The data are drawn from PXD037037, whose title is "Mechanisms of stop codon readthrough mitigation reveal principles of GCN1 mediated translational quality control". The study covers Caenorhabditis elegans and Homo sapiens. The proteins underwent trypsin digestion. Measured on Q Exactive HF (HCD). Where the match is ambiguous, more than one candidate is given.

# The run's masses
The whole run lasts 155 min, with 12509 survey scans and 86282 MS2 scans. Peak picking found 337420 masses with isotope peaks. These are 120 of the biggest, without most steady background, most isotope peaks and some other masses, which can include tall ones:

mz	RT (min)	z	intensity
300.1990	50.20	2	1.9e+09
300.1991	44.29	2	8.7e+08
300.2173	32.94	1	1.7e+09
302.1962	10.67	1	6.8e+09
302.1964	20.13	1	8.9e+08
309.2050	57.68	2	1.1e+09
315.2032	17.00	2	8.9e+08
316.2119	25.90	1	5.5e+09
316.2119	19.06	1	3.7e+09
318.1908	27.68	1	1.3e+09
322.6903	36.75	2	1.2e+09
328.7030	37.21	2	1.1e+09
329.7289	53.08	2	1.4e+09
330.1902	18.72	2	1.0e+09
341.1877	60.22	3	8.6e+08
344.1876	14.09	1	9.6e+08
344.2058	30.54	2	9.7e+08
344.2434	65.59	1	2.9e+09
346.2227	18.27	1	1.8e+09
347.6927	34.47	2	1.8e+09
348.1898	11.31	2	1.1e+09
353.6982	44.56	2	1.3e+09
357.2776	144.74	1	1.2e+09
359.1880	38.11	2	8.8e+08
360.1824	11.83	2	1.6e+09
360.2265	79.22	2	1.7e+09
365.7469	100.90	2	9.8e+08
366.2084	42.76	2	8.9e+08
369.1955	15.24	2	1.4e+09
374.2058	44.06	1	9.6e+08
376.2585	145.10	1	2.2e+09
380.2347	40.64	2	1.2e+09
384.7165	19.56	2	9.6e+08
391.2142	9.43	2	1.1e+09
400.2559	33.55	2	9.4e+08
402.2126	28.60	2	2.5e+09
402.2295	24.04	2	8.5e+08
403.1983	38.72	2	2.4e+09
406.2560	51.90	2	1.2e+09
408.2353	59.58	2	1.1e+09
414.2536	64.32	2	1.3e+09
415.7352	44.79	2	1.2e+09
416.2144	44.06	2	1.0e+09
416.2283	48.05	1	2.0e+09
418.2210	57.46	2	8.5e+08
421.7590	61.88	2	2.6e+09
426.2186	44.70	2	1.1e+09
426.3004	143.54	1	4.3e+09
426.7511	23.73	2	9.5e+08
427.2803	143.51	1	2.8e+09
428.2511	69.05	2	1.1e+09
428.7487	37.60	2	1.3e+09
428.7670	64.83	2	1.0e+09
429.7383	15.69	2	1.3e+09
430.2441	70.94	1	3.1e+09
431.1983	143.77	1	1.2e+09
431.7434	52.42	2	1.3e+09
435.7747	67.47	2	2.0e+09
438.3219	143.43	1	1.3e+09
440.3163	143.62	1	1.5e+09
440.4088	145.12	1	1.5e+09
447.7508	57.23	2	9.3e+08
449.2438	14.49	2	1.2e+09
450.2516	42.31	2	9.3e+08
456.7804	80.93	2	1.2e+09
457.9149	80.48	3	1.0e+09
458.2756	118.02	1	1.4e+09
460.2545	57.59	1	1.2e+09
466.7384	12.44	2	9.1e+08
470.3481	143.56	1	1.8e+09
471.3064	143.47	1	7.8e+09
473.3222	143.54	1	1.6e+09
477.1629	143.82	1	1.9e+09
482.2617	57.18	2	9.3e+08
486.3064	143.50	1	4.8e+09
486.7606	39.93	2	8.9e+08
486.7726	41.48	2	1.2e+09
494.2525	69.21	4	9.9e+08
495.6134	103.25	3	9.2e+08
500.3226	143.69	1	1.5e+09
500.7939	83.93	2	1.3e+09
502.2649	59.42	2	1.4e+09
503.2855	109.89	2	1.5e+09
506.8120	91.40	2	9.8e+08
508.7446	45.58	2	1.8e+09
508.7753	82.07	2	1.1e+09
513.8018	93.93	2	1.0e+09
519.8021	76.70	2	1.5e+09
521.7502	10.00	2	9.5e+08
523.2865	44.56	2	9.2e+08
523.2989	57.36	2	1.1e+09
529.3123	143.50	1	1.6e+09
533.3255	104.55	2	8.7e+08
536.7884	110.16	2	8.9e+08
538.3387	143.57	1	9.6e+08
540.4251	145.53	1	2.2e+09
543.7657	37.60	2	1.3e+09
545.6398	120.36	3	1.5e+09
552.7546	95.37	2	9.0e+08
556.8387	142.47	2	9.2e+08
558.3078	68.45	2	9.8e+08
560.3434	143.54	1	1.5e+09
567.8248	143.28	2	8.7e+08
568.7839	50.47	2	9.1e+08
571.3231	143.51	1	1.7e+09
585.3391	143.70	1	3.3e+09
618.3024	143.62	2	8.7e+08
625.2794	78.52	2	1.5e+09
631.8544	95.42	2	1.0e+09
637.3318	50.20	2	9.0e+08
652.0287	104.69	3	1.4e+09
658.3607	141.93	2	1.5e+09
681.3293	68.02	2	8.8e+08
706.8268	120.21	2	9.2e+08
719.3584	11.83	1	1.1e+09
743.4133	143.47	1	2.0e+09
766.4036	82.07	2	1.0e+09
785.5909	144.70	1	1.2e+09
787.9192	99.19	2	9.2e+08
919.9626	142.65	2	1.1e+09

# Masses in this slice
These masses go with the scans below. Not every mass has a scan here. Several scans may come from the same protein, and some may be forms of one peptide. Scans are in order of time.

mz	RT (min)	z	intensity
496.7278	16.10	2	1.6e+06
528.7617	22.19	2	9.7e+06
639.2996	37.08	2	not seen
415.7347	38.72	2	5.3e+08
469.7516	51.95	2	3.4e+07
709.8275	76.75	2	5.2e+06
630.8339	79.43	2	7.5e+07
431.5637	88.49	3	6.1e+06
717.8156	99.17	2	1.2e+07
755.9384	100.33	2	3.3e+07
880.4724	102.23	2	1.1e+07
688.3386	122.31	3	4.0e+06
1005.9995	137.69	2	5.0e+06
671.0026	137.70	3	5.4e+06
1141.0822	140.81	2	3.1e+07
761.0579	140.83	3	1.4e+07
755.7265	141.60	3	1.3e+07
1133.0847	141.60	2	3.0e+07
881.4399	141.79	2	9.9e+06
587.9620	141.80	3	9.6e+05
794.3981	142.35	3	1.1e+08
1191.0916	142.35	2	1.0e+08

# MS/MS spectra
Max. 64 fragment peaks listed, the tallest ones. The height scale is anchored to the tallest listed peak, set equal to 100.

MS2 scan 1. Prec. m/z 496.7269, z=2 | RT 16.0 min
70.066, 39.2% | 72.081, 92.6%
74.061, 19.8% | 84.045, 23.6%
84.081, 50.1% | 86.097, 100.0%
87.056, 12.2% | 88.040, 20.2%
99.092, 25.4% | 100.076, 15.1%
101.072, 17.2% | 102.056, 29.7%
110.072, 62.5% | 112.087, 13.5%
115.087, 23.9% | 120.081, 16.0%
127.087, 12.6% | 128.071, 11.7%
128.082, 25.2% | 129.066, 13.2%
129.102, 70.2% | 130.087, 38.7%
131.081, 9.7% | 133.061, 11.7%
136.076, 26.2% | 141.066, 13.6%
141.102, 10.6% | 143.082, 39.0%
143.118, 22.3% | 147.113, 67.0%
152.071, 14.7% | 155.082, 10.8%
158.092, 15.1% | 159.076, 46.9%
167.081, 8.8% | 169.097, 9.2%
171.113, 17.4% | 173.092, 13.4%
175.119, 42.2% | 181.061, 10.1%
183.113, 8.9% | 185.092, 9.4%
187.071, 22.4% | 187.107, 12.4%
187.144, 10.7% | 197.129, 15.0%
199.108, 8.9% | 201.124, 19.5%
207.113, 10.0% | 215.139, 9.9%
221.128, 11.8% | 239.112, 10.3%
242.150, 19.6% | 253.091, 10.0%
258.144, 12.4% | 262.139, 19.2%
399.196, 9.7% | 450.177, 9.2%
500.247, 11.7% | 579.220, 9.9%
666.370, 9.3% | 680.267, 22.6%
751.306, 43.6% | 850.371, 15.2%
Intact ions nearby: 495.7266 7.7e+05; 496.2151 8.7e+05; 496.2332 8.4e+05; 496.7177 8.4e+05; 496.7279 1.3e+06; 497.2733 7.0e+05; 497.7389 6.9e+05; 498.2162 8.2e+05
First choice: AAVATEN[Deamidated]C[Carbamidomethyl]R [confident, 98%]
Fragment matches:
72.08 → imm. V
74.06 → imm. T
84.05 → imm. E-H2O
102.06 → imm. E
112.09 → imm. R-NH3
115.09 → a2
143.08 → b2
158.09 → y1-NH3
175.12 → y1
242.15 → b3
450.18 → y3
579.22 → y4
680.27 → y5
751.31 → y6
850.37 → y7

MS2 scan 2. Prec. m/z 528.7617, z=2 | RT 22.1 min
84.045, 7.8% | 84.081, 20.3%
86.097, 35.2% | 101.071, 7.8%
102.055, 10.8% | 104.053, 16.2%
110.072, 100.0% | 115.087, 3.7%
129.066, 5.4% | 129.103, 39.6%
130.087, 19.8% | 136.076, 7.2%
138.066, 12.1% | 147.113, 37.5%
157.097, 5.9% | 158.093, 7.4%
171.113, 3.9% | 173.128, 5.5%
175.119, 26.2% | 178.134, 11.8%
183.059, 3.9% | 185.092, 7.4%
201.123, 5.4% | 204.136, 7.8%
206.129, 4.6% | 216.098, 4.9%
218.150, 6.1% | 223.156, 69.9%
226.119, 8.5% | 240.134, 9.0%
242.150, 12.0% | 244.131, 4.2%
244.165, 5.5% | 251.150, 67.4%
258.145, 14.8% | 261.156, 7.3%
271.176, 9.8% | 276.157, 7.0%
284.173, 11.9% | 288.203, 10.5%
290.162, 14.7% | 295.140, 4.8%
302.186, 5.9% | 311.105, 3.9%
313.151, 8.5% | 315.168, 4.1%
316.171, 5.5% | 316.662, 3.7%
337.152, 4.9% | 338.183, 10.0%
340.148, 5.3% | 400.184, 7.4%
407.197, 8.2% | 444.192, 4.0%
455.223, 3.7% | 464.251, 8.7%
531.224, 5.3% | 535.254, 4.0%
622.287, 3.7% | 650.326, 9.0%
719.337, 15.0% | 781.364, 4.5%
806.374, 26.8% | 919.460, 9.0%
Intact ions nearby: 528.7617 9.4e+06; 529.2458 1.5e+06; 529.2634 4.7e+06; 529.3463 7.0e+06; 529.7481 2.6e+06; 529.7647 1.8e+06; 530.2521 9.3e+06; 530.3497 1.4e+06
First choice: HLSPSQMEK [confident, 99%]
Fragment matches:
84.05 → imm. E-H2O
84.08 → imm. K-NH3
86.10 → imm. L/I
101.07 → imm. Q
102.06 → imm. E
104.05 → imm. M
110.07 → imm. H
129.10 → y1-H2O
130.09 → y1-NH3
147.11 → y1
157.10 → int. SP-CO
173.13 → int. LS-CO
185.09 → int. SP
201.12 → int. LS
216.10 → int. SQ
223.16 → a2
251.15 → b2
258.15 → y2-H2O
276.16 → y2
295.14 → int. PSQ-H2O
313.15 → int. PSQ
316.66 → b6-H2O^2
338.18 → b3
400.18 → int. SPSQ
407.20 → y3
444.19 → int. PSQM
535.25 → y4
622.29 → y5
650.33 → b6
719.34 → y6
781.36 → b7
806.37 → y7
919.46 → y8

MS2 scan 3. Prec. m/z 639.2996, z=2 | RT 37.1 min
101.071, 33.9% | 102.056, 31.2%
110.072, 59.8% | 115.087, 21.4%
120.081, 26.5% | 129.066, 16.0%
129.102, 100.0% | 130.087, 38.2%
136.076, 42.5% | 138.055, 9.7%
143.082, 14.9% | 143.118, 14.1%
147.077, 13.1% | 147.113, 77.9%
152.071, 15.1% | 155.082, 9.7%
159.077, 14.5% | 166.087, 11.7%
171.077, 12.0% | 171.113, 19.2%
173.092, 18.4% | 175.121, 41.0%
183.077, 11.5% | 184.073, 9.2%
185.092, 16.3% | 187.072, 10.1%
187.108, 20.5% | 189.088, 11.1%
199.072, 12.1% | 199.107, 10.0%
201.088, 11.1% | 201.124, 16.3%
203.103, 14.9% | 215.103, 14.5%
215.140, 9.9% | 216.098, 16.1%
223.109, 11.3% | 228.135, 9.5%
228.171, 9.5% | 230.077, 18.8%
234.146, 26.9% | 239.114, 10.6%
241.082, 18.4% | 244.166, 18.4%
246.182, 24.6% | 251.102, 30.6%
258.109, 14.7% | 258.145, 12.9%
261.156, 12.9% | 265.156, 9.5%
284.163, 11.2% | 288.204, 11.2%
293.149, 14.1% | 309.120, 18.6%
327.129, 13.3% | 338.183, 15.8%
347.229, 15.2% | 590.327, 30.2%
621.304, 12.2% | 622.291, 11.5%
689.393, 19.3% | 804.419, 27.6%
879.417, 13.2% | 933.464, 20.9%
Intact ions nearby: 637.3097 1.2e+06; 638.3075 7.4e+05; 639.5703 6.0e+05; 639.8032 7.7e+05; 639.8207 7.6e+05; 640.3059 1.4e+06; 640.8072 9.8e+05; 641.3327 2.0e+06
First choice: ESQEDVSNTIR [probable, 90%]
Fragment matches:
101.07 → imm. Q
102.06 → a1
175.12 → y1
189.09 → a2
199.07 → b2-H2O
288.20 → y2
327.13 → b3-H2O
590.33 → y5
689.39 → y6
804.42 → y7
933.46 → y8

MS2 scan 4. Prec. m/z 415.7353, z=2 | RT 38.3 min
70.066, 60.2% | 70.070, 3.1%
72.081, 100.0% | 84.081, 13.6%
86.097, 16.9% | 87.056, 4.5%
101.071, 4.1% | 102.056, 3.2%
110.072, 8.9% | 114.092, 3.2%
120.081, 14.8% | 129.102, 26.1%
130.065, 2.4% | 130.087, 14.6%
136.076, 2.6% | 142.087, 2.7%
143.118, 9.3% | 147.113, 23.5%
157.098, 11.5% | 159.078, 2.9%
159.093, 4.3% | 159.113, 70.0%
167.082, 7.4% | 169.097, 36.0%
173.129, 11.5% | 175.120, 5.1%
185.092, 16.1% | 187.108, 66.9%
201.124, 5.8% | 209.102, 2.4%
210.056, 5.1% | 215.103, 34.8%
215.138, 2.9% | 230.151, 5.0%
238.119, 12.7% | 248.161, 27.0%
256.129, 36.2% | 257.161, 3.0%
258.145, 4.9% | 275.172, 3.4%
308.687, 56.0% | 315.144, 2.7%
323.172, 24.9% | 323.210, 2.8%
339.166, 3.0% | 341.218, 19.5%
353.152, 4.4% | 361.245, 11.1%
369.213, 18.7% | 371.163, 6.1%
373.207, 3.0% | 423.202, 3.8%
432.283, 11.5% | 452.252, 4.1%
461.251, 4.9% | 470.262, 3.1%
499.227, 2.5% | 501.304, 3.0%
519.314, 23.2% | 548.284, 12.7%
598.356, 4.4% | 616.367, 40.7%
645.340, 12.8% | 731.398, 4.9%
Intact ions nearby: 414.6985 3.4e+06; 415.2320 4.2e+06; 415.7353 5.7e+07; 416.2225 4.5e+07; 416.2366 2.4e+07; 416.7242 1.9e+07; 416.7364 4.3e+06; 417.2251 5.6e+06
First choice: VDPSAITK [confident, 99%]
Fragment matches:
70.07 → imm. P
72.08 → imm. V
84.08 → imm. K-NH3
86.10 → imm. L/I
129.10 → y1-H2O
130.09 → y1-NH3
147.11 → y1
157.10 → int. PS-CO
159.08 → int. SA
167.08 → int. PS-H2O
185.09 → int. PS
187.11 → a2
215.10 → b2
215.14 → int. IT
230.15 → y2-H2O
238.12 → int. PSA-H2O
248.16 → y2
256.13 → int. PSA
308.69 → y6^2
361.25 → y3
369.21 → int. PSAI
373.21 → int. SAIT
432.28 → y4
470.26 → int. PSAIT
501.30 → y5-H2O
519.31 → y5
598.36 → y6-H2O
616.37 → y6
731.40 → y7

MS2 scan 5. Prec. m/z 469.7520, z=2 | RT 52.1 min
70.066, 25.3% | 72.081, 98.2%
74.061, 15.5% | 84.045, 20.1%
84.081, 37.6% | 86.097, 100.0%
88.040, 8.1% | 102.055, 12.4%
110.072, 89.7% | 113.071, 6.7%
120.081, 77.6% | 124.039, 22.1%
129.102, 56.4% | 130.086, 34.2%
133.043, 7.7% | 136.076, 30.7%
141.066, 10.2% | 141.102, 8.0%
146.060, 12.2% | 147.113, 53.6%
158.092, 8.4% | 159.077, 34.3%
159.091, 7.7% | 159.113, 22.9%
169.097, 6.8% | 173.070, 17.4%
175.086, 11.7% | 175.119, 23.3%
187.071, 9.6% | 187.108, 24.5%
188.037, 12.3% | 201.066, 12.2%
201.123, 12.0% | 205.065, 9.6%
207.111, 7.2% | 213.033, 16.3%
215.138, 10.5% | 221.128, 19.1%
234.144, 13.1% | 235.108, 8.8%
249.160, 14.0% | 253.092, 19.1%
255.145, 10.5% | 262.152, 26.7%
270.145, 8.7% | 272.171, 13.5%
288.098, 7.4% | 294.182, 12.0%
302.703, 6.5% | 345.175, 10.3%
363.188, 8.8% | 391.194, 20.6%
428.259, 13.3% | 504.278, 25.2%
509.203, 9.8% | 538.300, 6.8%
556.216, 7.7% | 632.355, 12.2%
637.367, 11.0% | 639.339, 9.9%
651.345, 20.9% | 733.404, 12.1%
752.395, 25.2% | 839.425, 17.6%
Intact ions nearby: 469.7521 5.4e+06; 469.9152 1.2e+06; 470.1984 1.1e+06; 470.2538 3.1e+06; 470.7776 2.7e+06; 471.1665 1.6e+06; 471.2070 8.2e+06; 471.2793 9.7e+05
First choice: VSTFIESR [confident, 99%]
Fragment matches:
72.08 → imm. V
74.06 → imm. T
84.05 → imm. E-H2O
86.10 → imm. L/I
102.06 → imm. E
120.08 → imm. F
158.09 → y1-NH3
159.11 → a2
169.10 → b2-H2O
175.12 → y1
187.11 → b2
262.15 → y2
270.15 → b3-H2O
391.19 → y3
504.28 → y4
651.35 → y5
752.40 → y6
839.43 → y7

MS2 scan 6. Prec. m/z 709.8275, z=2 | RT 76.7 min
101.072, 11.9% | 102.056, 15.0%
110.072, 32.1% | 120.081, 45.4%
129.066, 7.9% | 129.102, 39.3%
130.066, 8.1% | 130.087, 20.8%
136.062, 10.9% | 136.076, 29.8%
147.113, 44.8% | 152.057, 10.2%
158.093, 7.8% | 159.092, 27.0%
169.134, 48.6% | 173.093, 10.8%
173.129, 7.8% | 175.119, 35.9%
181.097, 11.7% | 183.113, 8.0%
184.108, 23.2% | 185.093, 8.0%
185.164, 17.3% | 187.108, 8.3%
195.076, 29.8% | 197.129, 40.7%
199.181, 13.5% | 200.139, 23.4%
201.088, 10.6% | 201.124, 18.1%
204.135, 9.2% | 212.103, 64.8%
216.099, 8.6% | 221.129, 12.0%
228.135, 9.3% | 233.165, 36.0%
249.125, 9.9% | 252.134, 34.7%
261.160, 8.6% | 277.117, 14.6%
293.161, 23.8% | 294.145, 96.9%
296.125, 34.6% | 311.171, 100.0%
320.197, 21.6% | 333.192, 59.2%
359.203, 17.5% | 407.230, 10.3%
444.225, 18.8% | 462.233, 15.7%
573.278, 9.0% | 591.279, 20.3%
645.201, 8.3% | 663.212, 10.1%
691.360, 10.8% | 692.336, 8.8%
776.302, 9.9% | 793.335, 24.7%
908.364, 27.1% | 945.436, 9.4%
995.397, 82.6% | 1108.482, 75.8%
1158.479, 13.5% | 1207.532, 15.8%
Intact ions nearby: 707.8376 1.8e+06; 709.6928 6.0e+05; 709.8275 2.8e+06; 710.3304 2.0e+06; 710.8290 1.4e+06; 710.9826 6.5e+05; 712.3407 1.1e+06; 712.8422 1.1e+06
First choice: NPVLSDSDEEWK [confident, 99%]
Fragment matches:
102.06 → imm. E
129.10 → y1-H2O
130.09 → y1-NH3
147.11 → y1
159.09 → imm. W
169.13 → int. PV-CO
173.13 → int. LS-CO
183.11 → int. LS-H2O
184.11 → a2
195.08 → b2-NH3
197.13 → int. PV
201.12 → int. LS
212.10 → b2
293.16 → b3-H2O
294.15 → b3-NH3
311.17 → b3
333.19 → y2
407.23 → b4-NH3
444.23 → y3-H2O
462.23 → y3
591.28 → y4
776.30 → y6-NH3
793.34 → y6
908.36 → y7
995.40 → y8
1108.48 → y9

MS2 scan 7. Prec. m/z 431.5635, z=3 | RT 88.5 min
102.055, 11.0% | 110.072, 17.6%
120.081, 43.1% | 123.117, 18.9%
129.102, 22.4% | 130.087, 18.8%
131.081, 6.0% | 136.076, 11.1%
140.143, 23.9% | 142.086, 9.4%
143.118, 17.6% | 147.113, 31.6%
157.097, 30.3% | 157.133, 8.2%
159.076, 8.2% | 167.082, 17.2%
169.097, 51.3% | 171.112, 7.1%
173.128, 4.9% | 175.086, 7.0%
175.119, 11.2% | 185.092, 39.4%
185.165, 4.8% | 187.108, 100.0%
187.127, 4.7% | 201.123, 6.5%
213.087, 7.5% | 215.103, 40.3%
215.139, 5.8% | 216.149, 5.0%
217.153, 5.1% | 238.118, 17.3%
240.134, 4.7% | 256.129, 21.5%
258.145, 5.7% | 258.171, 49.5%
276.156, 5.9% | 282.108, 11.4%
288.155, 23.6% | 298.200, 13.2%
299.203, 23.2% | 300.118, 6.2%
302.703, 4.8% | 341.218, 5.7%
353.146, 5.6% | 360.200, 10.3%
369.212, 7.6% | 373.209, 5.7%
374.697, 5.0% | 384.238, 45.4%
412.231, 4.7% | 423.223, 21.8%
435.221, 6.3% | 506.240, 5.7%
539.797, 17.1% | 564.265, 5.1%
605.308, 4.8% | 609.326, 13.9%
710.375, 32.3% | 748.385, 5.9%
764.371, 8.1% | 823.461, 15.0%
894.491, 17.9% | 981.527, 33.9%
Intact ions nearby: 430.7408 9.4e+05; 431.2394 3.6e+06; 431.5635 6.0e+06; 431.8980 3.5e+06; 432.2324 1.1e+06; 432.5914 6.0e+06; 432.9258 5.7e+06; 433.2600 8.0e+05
Relative to scan 4, the neutral mass is about 462.21 Da heavier. Shared peaks include that scan's b2 and y1. Shifted by that mass, divided by the ion's charge: scan 4's y2 to 710.38 (y5 here), y3 to 823.46 (y6 here), y4 to 894.49 (y7 here), y5 to 981.53 (y8 here), y6^2 to 539.80 (y9^2 here).
First choice: VDPSAITK[Carboxymethyl]FEK [likely, 75%]
Fragment matches:
102.06 → imm. E
120.08 → imm. F
129.10 → y1-H2O
130.09 → y1-NH3
147.11 → y1
187.11 → a2
215.10 → b2
238.12 → int. PSA-H2O
256.13 → int. PSA
258.15 → y2-H2O
276.16 → y2
282.11 → int. DPS-H2O
300.12 → int. DPS
360.20 → y9^3
369.21 → int. PSAI
373.21 → int. SAIT
412.23 → y6^2
423.22 → y3
435.22 → int. TK[Carboxymethyl]F
539.80 → y9^2
564.27 → int. TK[Carboxymethyl]FE
609.33 → y4
710.38 → y5
823.46 → y6
894.49 → y7
981.53 → y8

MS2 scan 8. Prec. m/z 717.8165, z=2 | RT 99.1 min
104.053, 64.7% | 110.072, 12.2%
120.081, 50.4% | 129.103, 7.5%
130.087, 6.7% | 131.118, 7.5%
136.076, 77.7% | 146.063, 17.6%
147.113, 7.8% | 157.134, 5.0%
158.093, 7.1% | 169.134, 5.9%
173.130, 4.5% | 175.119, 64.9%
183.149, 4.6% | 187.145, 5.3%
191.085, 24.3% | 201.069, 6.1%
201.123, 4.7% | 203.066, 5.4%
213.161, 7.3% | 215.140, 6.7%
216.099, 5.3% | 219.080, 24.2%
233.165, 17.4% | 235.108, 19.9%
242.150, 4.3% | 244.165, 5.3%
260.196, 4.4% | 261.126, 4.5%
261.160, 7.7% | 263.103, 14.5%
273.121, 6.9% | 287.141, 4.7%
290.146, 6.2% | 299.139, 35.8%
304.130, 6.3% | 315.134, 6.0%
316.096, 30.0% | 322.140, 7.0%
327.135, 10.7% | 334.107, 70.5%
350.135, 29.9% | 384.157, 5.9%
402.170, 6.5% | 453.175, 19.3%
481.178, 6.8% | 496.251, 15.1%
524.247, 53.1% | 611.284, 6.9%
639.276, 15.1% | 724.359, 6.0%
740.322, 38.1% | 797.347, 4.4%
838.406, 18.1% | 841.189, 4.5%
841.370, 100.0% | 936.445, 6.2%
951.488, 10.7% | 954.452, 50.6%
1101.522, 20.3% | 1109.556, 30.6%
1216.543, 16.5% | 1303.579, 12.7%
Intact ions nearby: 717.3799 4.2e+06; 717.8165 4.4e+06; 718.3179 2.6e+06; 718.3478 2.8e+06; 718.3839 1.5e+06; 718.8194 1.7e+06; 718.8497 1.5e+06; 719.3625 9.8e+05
First choice: MSDFLTTDAYDR [confident, 99%]
Fragment matches:
104.05 → imm. M
120.08 → imm. F
136.08 → imm. Y
158.09 → y1-NH3
175.12 → y1
187.15 → int. LT-CO
191.09 → a2
201.07 → b2-H2O
203.07 → int. SD
215.14 → int. LT
219.08 → b2
233.17 → int. FL-CO
235.11 → int. AY
261.16 → int. FL
263.10 → int. DF
273.12 → y2-NH3
290.15 → y2
316.10 → b3-H2O
334.11 → b3
350.14 → int. SDF
481.18 → b4
524.25 → y4
639.28 → y5
740.32 → y6
841.37 → y7
936.45 → y8-H2O
954.45 → y8
1101.52 → y9
1216.54 → y10
1303.58 → y11
Probably mixed in: YYGTINLDYASR (2+, m/z 718.35): b2 327.14, b3 384.16, y4 496.25, y6 724.36, y7 838.41, y8 951.49, y10 1109.56

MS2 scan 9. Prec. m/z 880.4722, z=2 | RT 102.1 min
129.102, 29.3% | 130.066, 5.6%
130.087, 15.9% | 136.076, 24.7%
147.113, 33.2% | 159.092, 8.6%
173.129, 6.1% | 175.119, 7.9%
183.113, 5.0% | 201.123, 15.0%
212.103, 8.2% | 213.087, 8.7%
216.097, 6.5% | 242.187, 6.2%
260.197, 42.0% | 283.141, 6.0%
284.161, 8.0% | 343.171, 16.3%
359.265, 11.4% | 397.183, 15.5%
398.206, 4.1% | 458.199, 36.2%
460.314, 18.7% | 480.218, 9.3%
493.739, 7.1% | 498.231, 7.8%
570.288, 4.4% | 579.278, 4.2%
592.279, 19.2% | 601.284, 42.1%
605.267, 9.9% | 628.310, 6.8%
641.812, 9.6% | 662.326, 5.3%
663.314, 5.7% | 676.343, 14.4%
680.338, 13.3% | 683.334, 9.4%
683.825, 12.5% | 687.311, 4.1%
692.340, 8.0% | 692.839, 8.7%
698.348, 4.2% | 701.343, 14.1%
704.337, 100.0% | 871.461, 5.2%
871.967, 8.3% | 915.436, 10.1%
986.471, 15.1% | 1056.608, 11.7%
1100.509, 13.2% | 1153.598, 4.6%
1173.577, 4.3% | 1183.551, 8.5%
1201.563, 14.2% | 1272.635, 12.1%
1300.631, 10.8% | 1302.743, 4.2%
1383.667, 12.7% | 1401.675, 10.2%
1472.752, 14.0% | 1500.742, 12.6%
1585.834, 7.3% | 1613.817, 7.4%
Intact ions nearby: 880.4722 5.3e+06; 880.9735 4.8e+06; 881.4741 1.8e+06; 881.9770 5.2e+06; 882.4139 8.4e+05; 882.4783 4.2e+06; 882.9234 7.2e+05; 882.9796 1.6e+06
First choice: RADDFVPNANTVTVLK [confident, 99%]
Fragment matches:
129.10 → y1-H2O
130.09 → y1-NH3
147.11 → y1
173.13 → int. TV-CO
183.11 → int. TV-H2O
201.12 → int. TV
212.10 → int. PN
216.10 → int. NT
242.19 → y2-H2O
260.20 → y2
283.14 → int. PNA
343.17 → b3
359.27 → y3
397.18 → int. PNAN
458.20 → b4
460.31 → y4
493.74 → b9^2
498.23 → int. PNANT
592.28 → b11-H2O^2
601.28 → b11^2
605.27 → b5
641.81 → b12-H2O^2
676.34 → a6
687.31 → b6-NH3
692.34 → b13-H2O^2
692.84 → b13-H2O^2 M+1
701.34 → b13^2
704.34 → b6
871.46 → prec-H2O^2
871.97 → prec-H2O^2 M+1
915.44 → b8
986.47 → b9
1056.61 → y10
1100.51 → b10
1183.55 → b11-H2O
1201.56 → b11
1272.64 → a12
1300.63 → b12
1302.74 → y12
1383.67 → b13-H2O
1401.68 → b13
1472.75 → a14
1500.74 → b14
1585.83 → y15-H2O
1613.82 → b15

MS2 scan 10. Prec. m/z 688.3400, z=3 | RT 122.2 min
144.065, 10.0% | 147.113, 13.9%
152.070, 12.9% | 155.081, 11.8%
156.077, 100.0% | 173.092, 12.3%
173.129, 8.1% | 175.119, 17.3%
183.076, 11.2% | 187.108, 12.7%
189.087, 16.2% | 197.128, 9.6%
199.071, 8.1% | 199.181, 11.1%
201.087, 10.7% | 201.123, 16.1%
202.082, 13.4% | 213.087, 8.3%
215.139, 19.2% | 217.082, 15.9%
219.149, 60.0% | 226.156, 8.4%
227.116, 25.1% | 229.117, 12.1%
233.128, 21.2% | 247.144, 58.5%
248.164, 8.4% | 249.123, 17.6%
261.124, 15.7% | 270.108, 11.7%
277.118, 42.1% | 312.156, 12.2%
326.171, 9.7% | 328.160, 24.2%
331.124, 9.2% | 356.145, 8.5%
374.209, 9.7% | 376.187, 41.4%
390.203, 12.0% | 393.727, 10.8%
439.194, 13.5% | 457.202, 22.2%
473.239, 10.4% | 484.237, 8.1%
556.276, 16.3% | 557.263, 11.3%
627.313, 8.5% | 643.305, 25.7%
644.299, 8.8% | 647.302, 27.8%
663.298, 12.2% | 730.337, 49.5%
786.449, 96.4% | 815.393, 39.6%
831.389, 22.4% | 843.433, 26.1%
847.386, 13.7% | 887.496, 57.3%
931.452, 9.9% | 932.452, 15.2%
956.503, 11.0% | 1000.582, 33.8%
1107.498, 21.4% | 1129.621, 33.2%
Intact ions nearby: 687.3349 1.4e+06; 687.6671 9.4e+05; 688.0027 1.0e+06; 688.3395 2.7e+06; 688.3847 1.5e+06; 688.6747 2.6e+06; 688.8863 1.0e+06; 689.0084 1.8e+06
First choice: no reliable match

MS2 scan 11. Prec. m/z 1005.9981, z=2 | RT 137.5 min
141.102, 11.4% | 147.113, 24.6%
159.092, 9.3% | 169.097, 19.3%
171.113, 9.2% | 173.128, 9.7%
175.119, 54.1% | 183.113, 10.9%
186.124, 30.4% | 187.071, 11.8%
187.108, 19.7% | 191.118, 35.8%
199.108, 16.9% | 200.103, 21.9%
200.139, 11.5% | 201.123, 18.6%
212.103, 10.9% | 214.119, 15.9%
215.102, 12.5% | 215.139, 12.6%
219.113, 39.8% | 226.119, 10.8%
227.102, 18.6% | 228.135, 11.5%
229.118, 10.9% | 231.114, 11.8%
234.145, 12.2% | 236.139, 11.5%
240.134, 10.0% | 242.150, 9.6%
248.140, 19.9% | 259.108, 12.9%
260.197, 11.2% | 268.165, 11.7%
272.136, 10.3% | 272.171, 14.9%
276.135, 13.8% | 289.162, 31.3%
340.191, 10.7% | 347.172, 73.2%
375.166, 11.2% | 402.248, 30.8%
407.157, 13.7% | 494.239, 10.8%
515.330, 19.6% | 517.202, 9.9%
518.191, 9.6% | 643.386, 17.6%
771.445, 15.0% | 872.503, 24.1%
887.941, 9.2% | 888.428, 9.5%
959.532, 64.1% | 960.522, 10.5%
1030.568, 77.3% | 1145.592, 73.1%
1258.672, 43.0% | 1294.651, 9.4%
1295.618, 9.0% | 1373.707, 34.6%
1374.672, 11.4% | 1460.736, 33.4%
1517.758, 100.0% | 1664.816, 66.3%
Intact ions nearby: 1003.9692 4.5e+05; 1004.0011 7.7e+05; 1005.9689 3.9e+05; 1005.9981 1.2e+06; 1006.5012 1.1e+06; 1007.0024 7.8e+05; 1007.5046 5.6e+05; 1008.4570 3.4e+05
First choice: FAQFGSDLDASTQQLLNR [confident, 99%]
Fragment matches:
175.12 → y1
187.07 → int. DA
191.12 → a2
200.10 → int. AQ
200.14 → int. LN-CO
201.12 → int. DL-CO
219.11 → b2
228.14 → int. LN
229.12 → int. DL
242.15 → int. QL
248.14 → int. QF-CO
272.14 → y2-NH3
276.14 → int. QF
289.16 → y2
347.17 → b3
402.25 → y3
407.16 → int. FGSD
494.24 → b4
515.33 → y4
643.39 → y5
771.45 → y6
872.50 → y7
887.94 → y16-H2O^2
888.43 → y16-NH3^2
959.53 → y8
1030.57 → y9
1145.59 → y10
1258.67 → y11
1373.71 → y12
1460.74 → y13
1517.76 → y14
1664.82 → y15

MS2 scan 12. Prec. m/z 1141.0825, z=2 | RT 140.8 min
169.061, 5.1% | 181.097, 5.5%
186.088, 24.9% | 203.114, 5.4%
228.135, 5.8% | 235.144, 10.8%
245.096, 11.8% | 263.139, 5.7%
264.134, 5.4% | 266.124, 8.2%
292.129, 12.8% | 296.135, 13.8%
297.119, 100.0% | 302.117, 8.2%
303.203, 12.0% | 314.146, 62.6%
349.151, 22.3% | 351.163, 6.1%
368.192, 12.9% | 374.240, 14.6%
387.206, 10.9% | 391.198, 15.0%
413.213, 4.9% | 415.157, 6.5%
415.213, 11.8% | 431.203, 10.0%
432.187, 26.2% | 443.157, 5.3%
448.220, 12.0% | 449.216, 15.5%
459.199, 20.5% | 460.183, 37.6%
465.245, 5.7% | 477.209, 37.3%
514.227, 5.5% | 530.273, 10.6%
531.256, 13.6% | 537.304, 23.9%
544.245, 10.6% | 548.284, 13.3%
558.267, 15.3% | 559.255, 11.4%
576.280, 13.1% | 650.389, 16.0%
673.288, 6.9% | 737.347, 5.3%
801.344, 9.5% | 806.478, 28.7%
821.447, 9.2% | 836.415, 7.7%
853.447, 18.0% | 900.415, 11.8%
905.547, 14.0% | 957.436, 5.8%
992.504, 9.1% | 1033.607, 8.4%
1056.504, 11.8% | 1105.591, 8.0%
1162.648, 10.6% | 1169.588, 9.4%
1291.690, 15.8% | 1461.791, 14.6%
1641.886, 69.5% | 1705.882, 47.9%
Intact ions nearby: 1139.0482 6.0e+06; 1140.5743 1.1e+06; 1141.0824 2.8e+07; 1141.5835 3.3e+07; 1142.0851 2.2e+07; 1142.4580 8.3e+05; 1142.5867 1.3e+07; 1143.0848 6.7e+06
First choice: QGQYVPM[Oxidation]GIEEQVGVIYAGVK [confident, 99%]
Fragment matches:
169.06 → b2-NH3
186.09 → b2
228.14 → int. QV
235.14 → int. YV-CO
245.10 → int. PM[Oxidation]
263.14 → int. YV
264.13 → int. QY-CO
292.13 → int. QY
296.14 → b3-H2O
297.12 → b3-NH3
302.12 → int. PM[Oxidation]G
303.20 → y3
314.15 → b3
349.15 → int. GQY
374.24 → y4
391.20 → int. QYV
448.22 → int. GQYV
449.22 → a4
459.20 → b4-H2O
460.18 → b4-NH3
477.21 → b4
537.30 → y5
544.25 → int. PM[Oxidation]GIE
548.28 → a5
558.27 → b5-H2O
559.26 → b5-NH3
576.28 → b5
650.39 → y6
673.29 → int. PM[Oxidation]GIEE
806.48 → y8
821.45 → y16-CH4SO^2
853.45 → y16^2
905.55 → y9
1033.61 → y10
1162.65 → y11
1291.69 → y12
1461.79 → y14
1641.89 → y16-CH4SO
1705.88 → y16

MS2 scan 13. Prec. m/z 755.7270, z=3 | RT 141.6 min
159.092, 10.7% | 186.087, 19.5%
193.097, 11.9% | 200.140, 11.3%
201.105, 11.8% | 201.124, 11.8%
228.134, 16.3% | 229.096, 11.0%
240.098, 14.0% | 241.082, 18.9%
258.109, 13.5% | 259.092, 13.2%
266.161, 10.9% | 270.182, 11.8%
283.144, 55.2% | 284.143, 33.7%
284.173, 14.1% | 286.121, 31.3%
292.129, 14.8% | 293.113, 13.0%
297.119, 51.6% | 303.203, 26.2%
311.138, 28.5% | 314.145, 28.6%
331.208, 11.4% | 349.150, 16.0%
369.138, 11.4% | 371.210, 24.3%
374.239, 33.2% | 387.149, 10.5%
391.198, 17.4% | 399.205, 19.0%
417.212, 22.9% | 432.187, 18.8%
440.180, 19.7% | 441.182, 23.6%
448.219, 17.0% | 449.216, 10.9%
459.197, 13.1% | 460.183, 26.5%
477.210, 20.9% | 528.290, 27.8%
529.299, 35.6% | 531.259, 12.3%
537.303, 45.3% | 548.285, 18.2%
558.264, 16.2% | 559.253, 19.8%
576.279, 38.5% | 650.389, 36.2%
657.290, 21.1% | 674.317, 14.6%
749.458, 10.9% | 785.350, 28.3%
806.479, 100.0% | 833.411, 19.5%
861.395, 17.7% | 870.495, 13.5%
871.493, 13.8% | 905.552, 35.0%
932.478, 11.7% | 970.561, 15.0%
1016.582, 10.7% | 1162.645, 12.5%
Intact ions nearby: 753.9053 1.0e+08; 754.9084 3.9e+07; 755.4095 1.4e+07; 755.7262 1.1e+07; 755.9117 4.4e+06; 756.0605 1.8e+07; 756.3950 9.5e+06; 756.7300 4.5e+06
Relative to scan 12, this peptide measures about 15.99 Da lighter. Recurring here: scan 12's b5, y3, y4, y5, y6, y8, y9 and y11.
First choice: QGQYVPMGIEEQVGVIYAGVK [confident, 99%]
Fragment matches:
186.09 → b2
200.14 → int. QV-CO
228.13 → int. QV
240.10 → int. EQ-H2O
241.08 → int. EE-H2O
258.11 → int. EQ
259.09 → int. EE
270.18 → int. GVI
286.12 → int. PMG
292.13 → int. QY
297.12 → b3-NH3
303.20 → y3
314.15 → b3
349.15 → int. GQY
369.14 → int. EEQ-H2O
374.24 → y4
387.15 → int. EEQ
391.20 → int. QYV
399.21 → int. PMGI
448.22 → int. GQYV
449.22 → a4
459.20 → b4-H2O
460.18 → b4-NH3
477.21 → b4
537.30 → y5
548.29 → a5
558.26 → b5-H2O
559.25 → b5-NH3
576.28 → b5
650.39 → y6
657.29 → int. PMGIEE
749.46 → y7
806.48 → y8
861.40 → b8
905.55 → y9
1016.58 → y10-NH3
1162.65 → y11

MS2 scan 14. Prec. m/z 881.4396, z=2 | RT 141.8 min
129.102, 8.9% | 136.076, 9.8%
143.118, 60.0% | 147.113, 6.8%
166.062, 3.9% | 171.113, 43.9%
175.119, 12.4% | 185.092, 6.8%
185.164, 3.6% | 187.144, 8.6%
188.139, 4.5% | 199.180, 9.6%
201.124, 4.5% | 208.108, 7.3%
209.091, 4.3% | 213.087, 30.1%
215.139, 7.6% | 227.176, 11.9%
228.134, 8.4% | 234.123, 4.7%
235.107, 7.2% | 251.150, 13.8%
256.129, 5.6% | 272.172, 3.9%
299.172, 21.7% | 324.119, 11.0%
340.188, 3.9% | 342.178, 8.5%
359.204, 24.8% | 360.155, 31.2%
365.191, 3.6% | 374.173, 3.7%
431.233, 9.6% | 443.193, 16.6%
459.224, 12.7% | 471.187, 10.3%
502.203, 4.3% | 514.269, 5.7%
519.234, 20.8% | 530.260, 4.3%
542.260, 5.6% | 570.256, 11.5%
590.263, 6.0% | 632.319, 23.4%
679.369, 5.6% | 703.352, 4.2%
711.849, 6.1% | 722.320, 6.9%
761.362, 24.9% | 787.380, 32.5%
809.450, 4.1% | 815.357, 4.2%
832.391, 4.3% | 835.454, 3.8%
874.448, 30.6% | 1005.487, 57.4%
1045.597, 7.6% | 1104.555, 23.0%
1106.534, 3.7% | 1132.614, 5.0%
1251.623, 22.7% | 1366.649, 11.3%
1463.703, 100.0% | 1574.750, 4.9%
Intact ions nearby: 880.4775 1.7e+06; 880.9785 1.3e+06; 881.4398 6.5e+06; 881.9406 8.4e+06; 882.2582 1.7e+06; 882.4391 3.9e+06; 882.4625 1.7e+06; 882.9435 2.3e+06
First choice: AVQPDFVMLELC[Carbamidomethyl]PSR [confident, 99%]
Fragment matches:
143.12 → a2
171.11 → b2
175.12 → y1
185.09 → int. PS
213.09 → int. PD
228.13 → int. VQ
299.17 → b3
342.18 → y3-NH3
359.20 → y3
360.16 → int. PDF
374.17 → int. MLE
459.22 → int. PDFV
519.23 → y4
590.26 → int. PDFVM
632.32 → y5
703.35 → int. PDFVML
761.36 → y6
787.38 → y13-H2O^2
874.45 → y7
1005.49 → y8
1104.56 → y9
1251.62 → y10
1366.65 → y11
1463.70 → y12

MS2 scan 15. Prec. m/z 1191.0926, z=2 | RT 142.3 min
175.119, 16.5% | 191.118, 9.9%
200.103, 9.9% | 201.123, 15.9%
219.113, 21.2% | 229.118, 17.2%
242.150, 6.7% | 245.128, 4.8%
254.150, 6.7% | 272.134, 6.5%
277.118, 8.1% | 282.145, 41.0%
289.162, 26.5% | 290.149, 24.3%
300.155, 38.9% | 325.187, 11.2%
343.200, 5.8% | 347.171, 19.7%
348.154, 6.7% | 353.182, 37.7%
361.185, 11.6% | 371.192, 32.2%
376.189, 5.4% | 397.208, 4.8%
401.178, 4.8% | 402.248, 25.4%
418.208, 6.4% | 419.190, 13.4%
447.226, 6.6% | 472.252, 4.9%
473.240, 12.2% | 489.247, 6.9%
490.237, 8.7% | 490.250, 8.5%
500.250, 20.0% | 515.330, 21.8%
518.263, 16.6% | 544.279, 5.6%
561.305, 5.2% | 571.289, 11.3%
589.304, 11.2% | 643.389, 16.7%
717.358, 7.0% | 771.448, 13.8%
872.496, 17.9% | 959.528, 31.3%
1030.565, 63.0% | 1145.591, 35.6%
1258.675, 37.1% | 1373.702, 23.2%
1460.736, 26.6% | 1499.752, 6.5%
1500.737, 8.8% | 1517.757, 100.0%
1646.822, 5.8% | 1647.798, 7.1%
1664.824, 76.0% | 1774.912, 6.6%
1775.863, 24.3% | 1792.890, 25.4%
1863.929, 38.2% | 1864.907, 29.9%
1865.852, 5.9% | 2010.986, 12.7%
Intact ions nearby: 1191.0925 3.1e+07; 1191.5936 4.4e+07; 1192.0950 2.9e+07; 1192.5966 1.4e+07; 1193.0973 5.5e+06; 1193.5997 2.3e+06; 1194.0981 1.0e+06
Relative to scan 11, the neutral mass is about 370.19 Da heavier. The peaks in common include that scan's y8, y9, y10, y11, y12, y13, y14 and y15. Moved by the same mass: scan 11's b2 to 589.30 (b6 here), b3 to 717.36 (b7 here).
First choice: EVAAFAQFGSDLDASTQQLLNR [confident, 99%]
Fragment matches:
175.12 → y1
191.12 → int. AF-CO
200.10 → int. AQ
201.12 → a2
219.11 → int. AF
229.12 → b2
242.15 → int. QL
272.13 → y2-NH3
282.15 → b3-H2O
289.16 → y2
290.15 → int. AAF
300.16 → b3
343.20 → a4
347.17 → int. FAQ
353.18 → b4-H2O
361.19 → int. AAFA
371.19 → b4
402.25 → y3
418.21 → int. AFAQ
500.25 → b5-H2O
515.33 → y4
518.26 → b5
561.31 → a6
571.29 → b6-H2O
589.30 → b6
643.39 → y5
717.36 → b7
771.45 → y6
872.50 → y7
959.53 → y8
1030.57 → y9
1145.59 → y10
1258.68 → y11
1373.70 → y12
1460.74 → y13
1499.75 → y14-H2O
1500.74 → y14-NH3
1517.76 → y14
1646.82 → y15-H2O
1647.80 → y15-NH3
1664.82 → y15
1775.86 → y16-NH3
1792.89 → y16
1863.93 → y17
2010.99 → y18

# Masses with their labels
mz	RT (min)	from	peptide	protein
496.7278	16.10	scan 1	AAVATEN[Deamidated]C[Carbamidomethyl]R	TraB domain-containing protein (H2KZA2)
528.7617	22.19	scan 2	HLSPSQMEK	icl-1
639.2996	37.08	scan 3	ESQEDVSNTIR	TraB domain-containing protein (H2KZA2)
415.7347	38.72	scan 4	VDPSAITK	atp-1
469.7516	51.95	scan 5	VSTFIESR	TraB domain-containing protein (H2KZA2)
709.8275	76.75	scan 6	NPVLSDSDEEWK	TraB domain-containing protein (H2KZA2)
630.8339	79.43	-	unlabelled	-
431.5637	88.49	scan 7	VDPSAITK[Carboxymethyl]FEK (uncertain)	atp-1, if the peptide is right
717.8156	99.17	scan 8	MSDFLTTDAYDR	icl-1
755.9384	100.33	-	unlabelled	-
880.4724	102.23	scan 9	RADDFVPNANTVTVLK	TraB domain-containing protein (H2KZA2)
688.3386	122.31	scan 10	unlabelled	-
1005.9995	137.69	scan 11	FAQFGSDLDASTQQLLNR	atp-1
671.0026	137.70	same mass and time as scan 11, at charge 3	FAQFGSDLDASTQQLLNR	atp-1
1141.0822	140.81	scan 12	QGQYVPM[Oxidation]GIEEQVGVIYAGVK	atp-1
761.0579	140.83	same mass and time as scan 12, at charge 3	QGQYVPM[Oxidation]GIEEQVGVIYAGVK	atp-1
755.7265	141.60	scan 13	QGQYVPMGIEEQVGVIYAGVK	atp-1
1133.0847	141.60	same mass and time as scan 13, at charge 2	QGQYVPMGIEEQVGVIYAGVK	atp-1
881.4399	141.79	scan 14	AVQPDFVMLELC[Carbamidomethyl]PSR	TraB domain-containing protein (H2KZA2)
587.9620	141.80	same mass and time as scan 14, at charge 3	AVQPDFVMLELC[Carbamidomethyl]PSR	TraB domain-containing protein (H2KZA2)
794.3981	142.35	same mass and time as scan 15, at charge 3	EVAAFAQFGSDLDASTQQLLNR	atp-1
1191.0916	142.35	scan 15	EVAAFAQFGSDLDASTQQLLNR	atp-1

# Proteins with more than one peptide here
- Scans 1, 3, 5, 6, 9 and 14: 6 peptides of TraB domain-containing protein (CELE_F38A5.2, H2KZA2). These scans cover residues 113-128, 139-150, 169-194, 260-268 and 445-452 of its 452 residues.
- Scans 2 and 8: 2 peptides of Bifunctional glyoxylate cycle protein (icl-1, Q10663). These scans cover residues 326-334 and 951-962 of its 968 residues.
- Scans 4, 11, 12, 13 and 15: 4 peptides of ATP synthase subunit alpha, mitochondrial (atp-1, Q9XXK1). These scans cover residues 427-448, 458-478 and 484-491 of its 538 residues. Scan 7 may belong here too.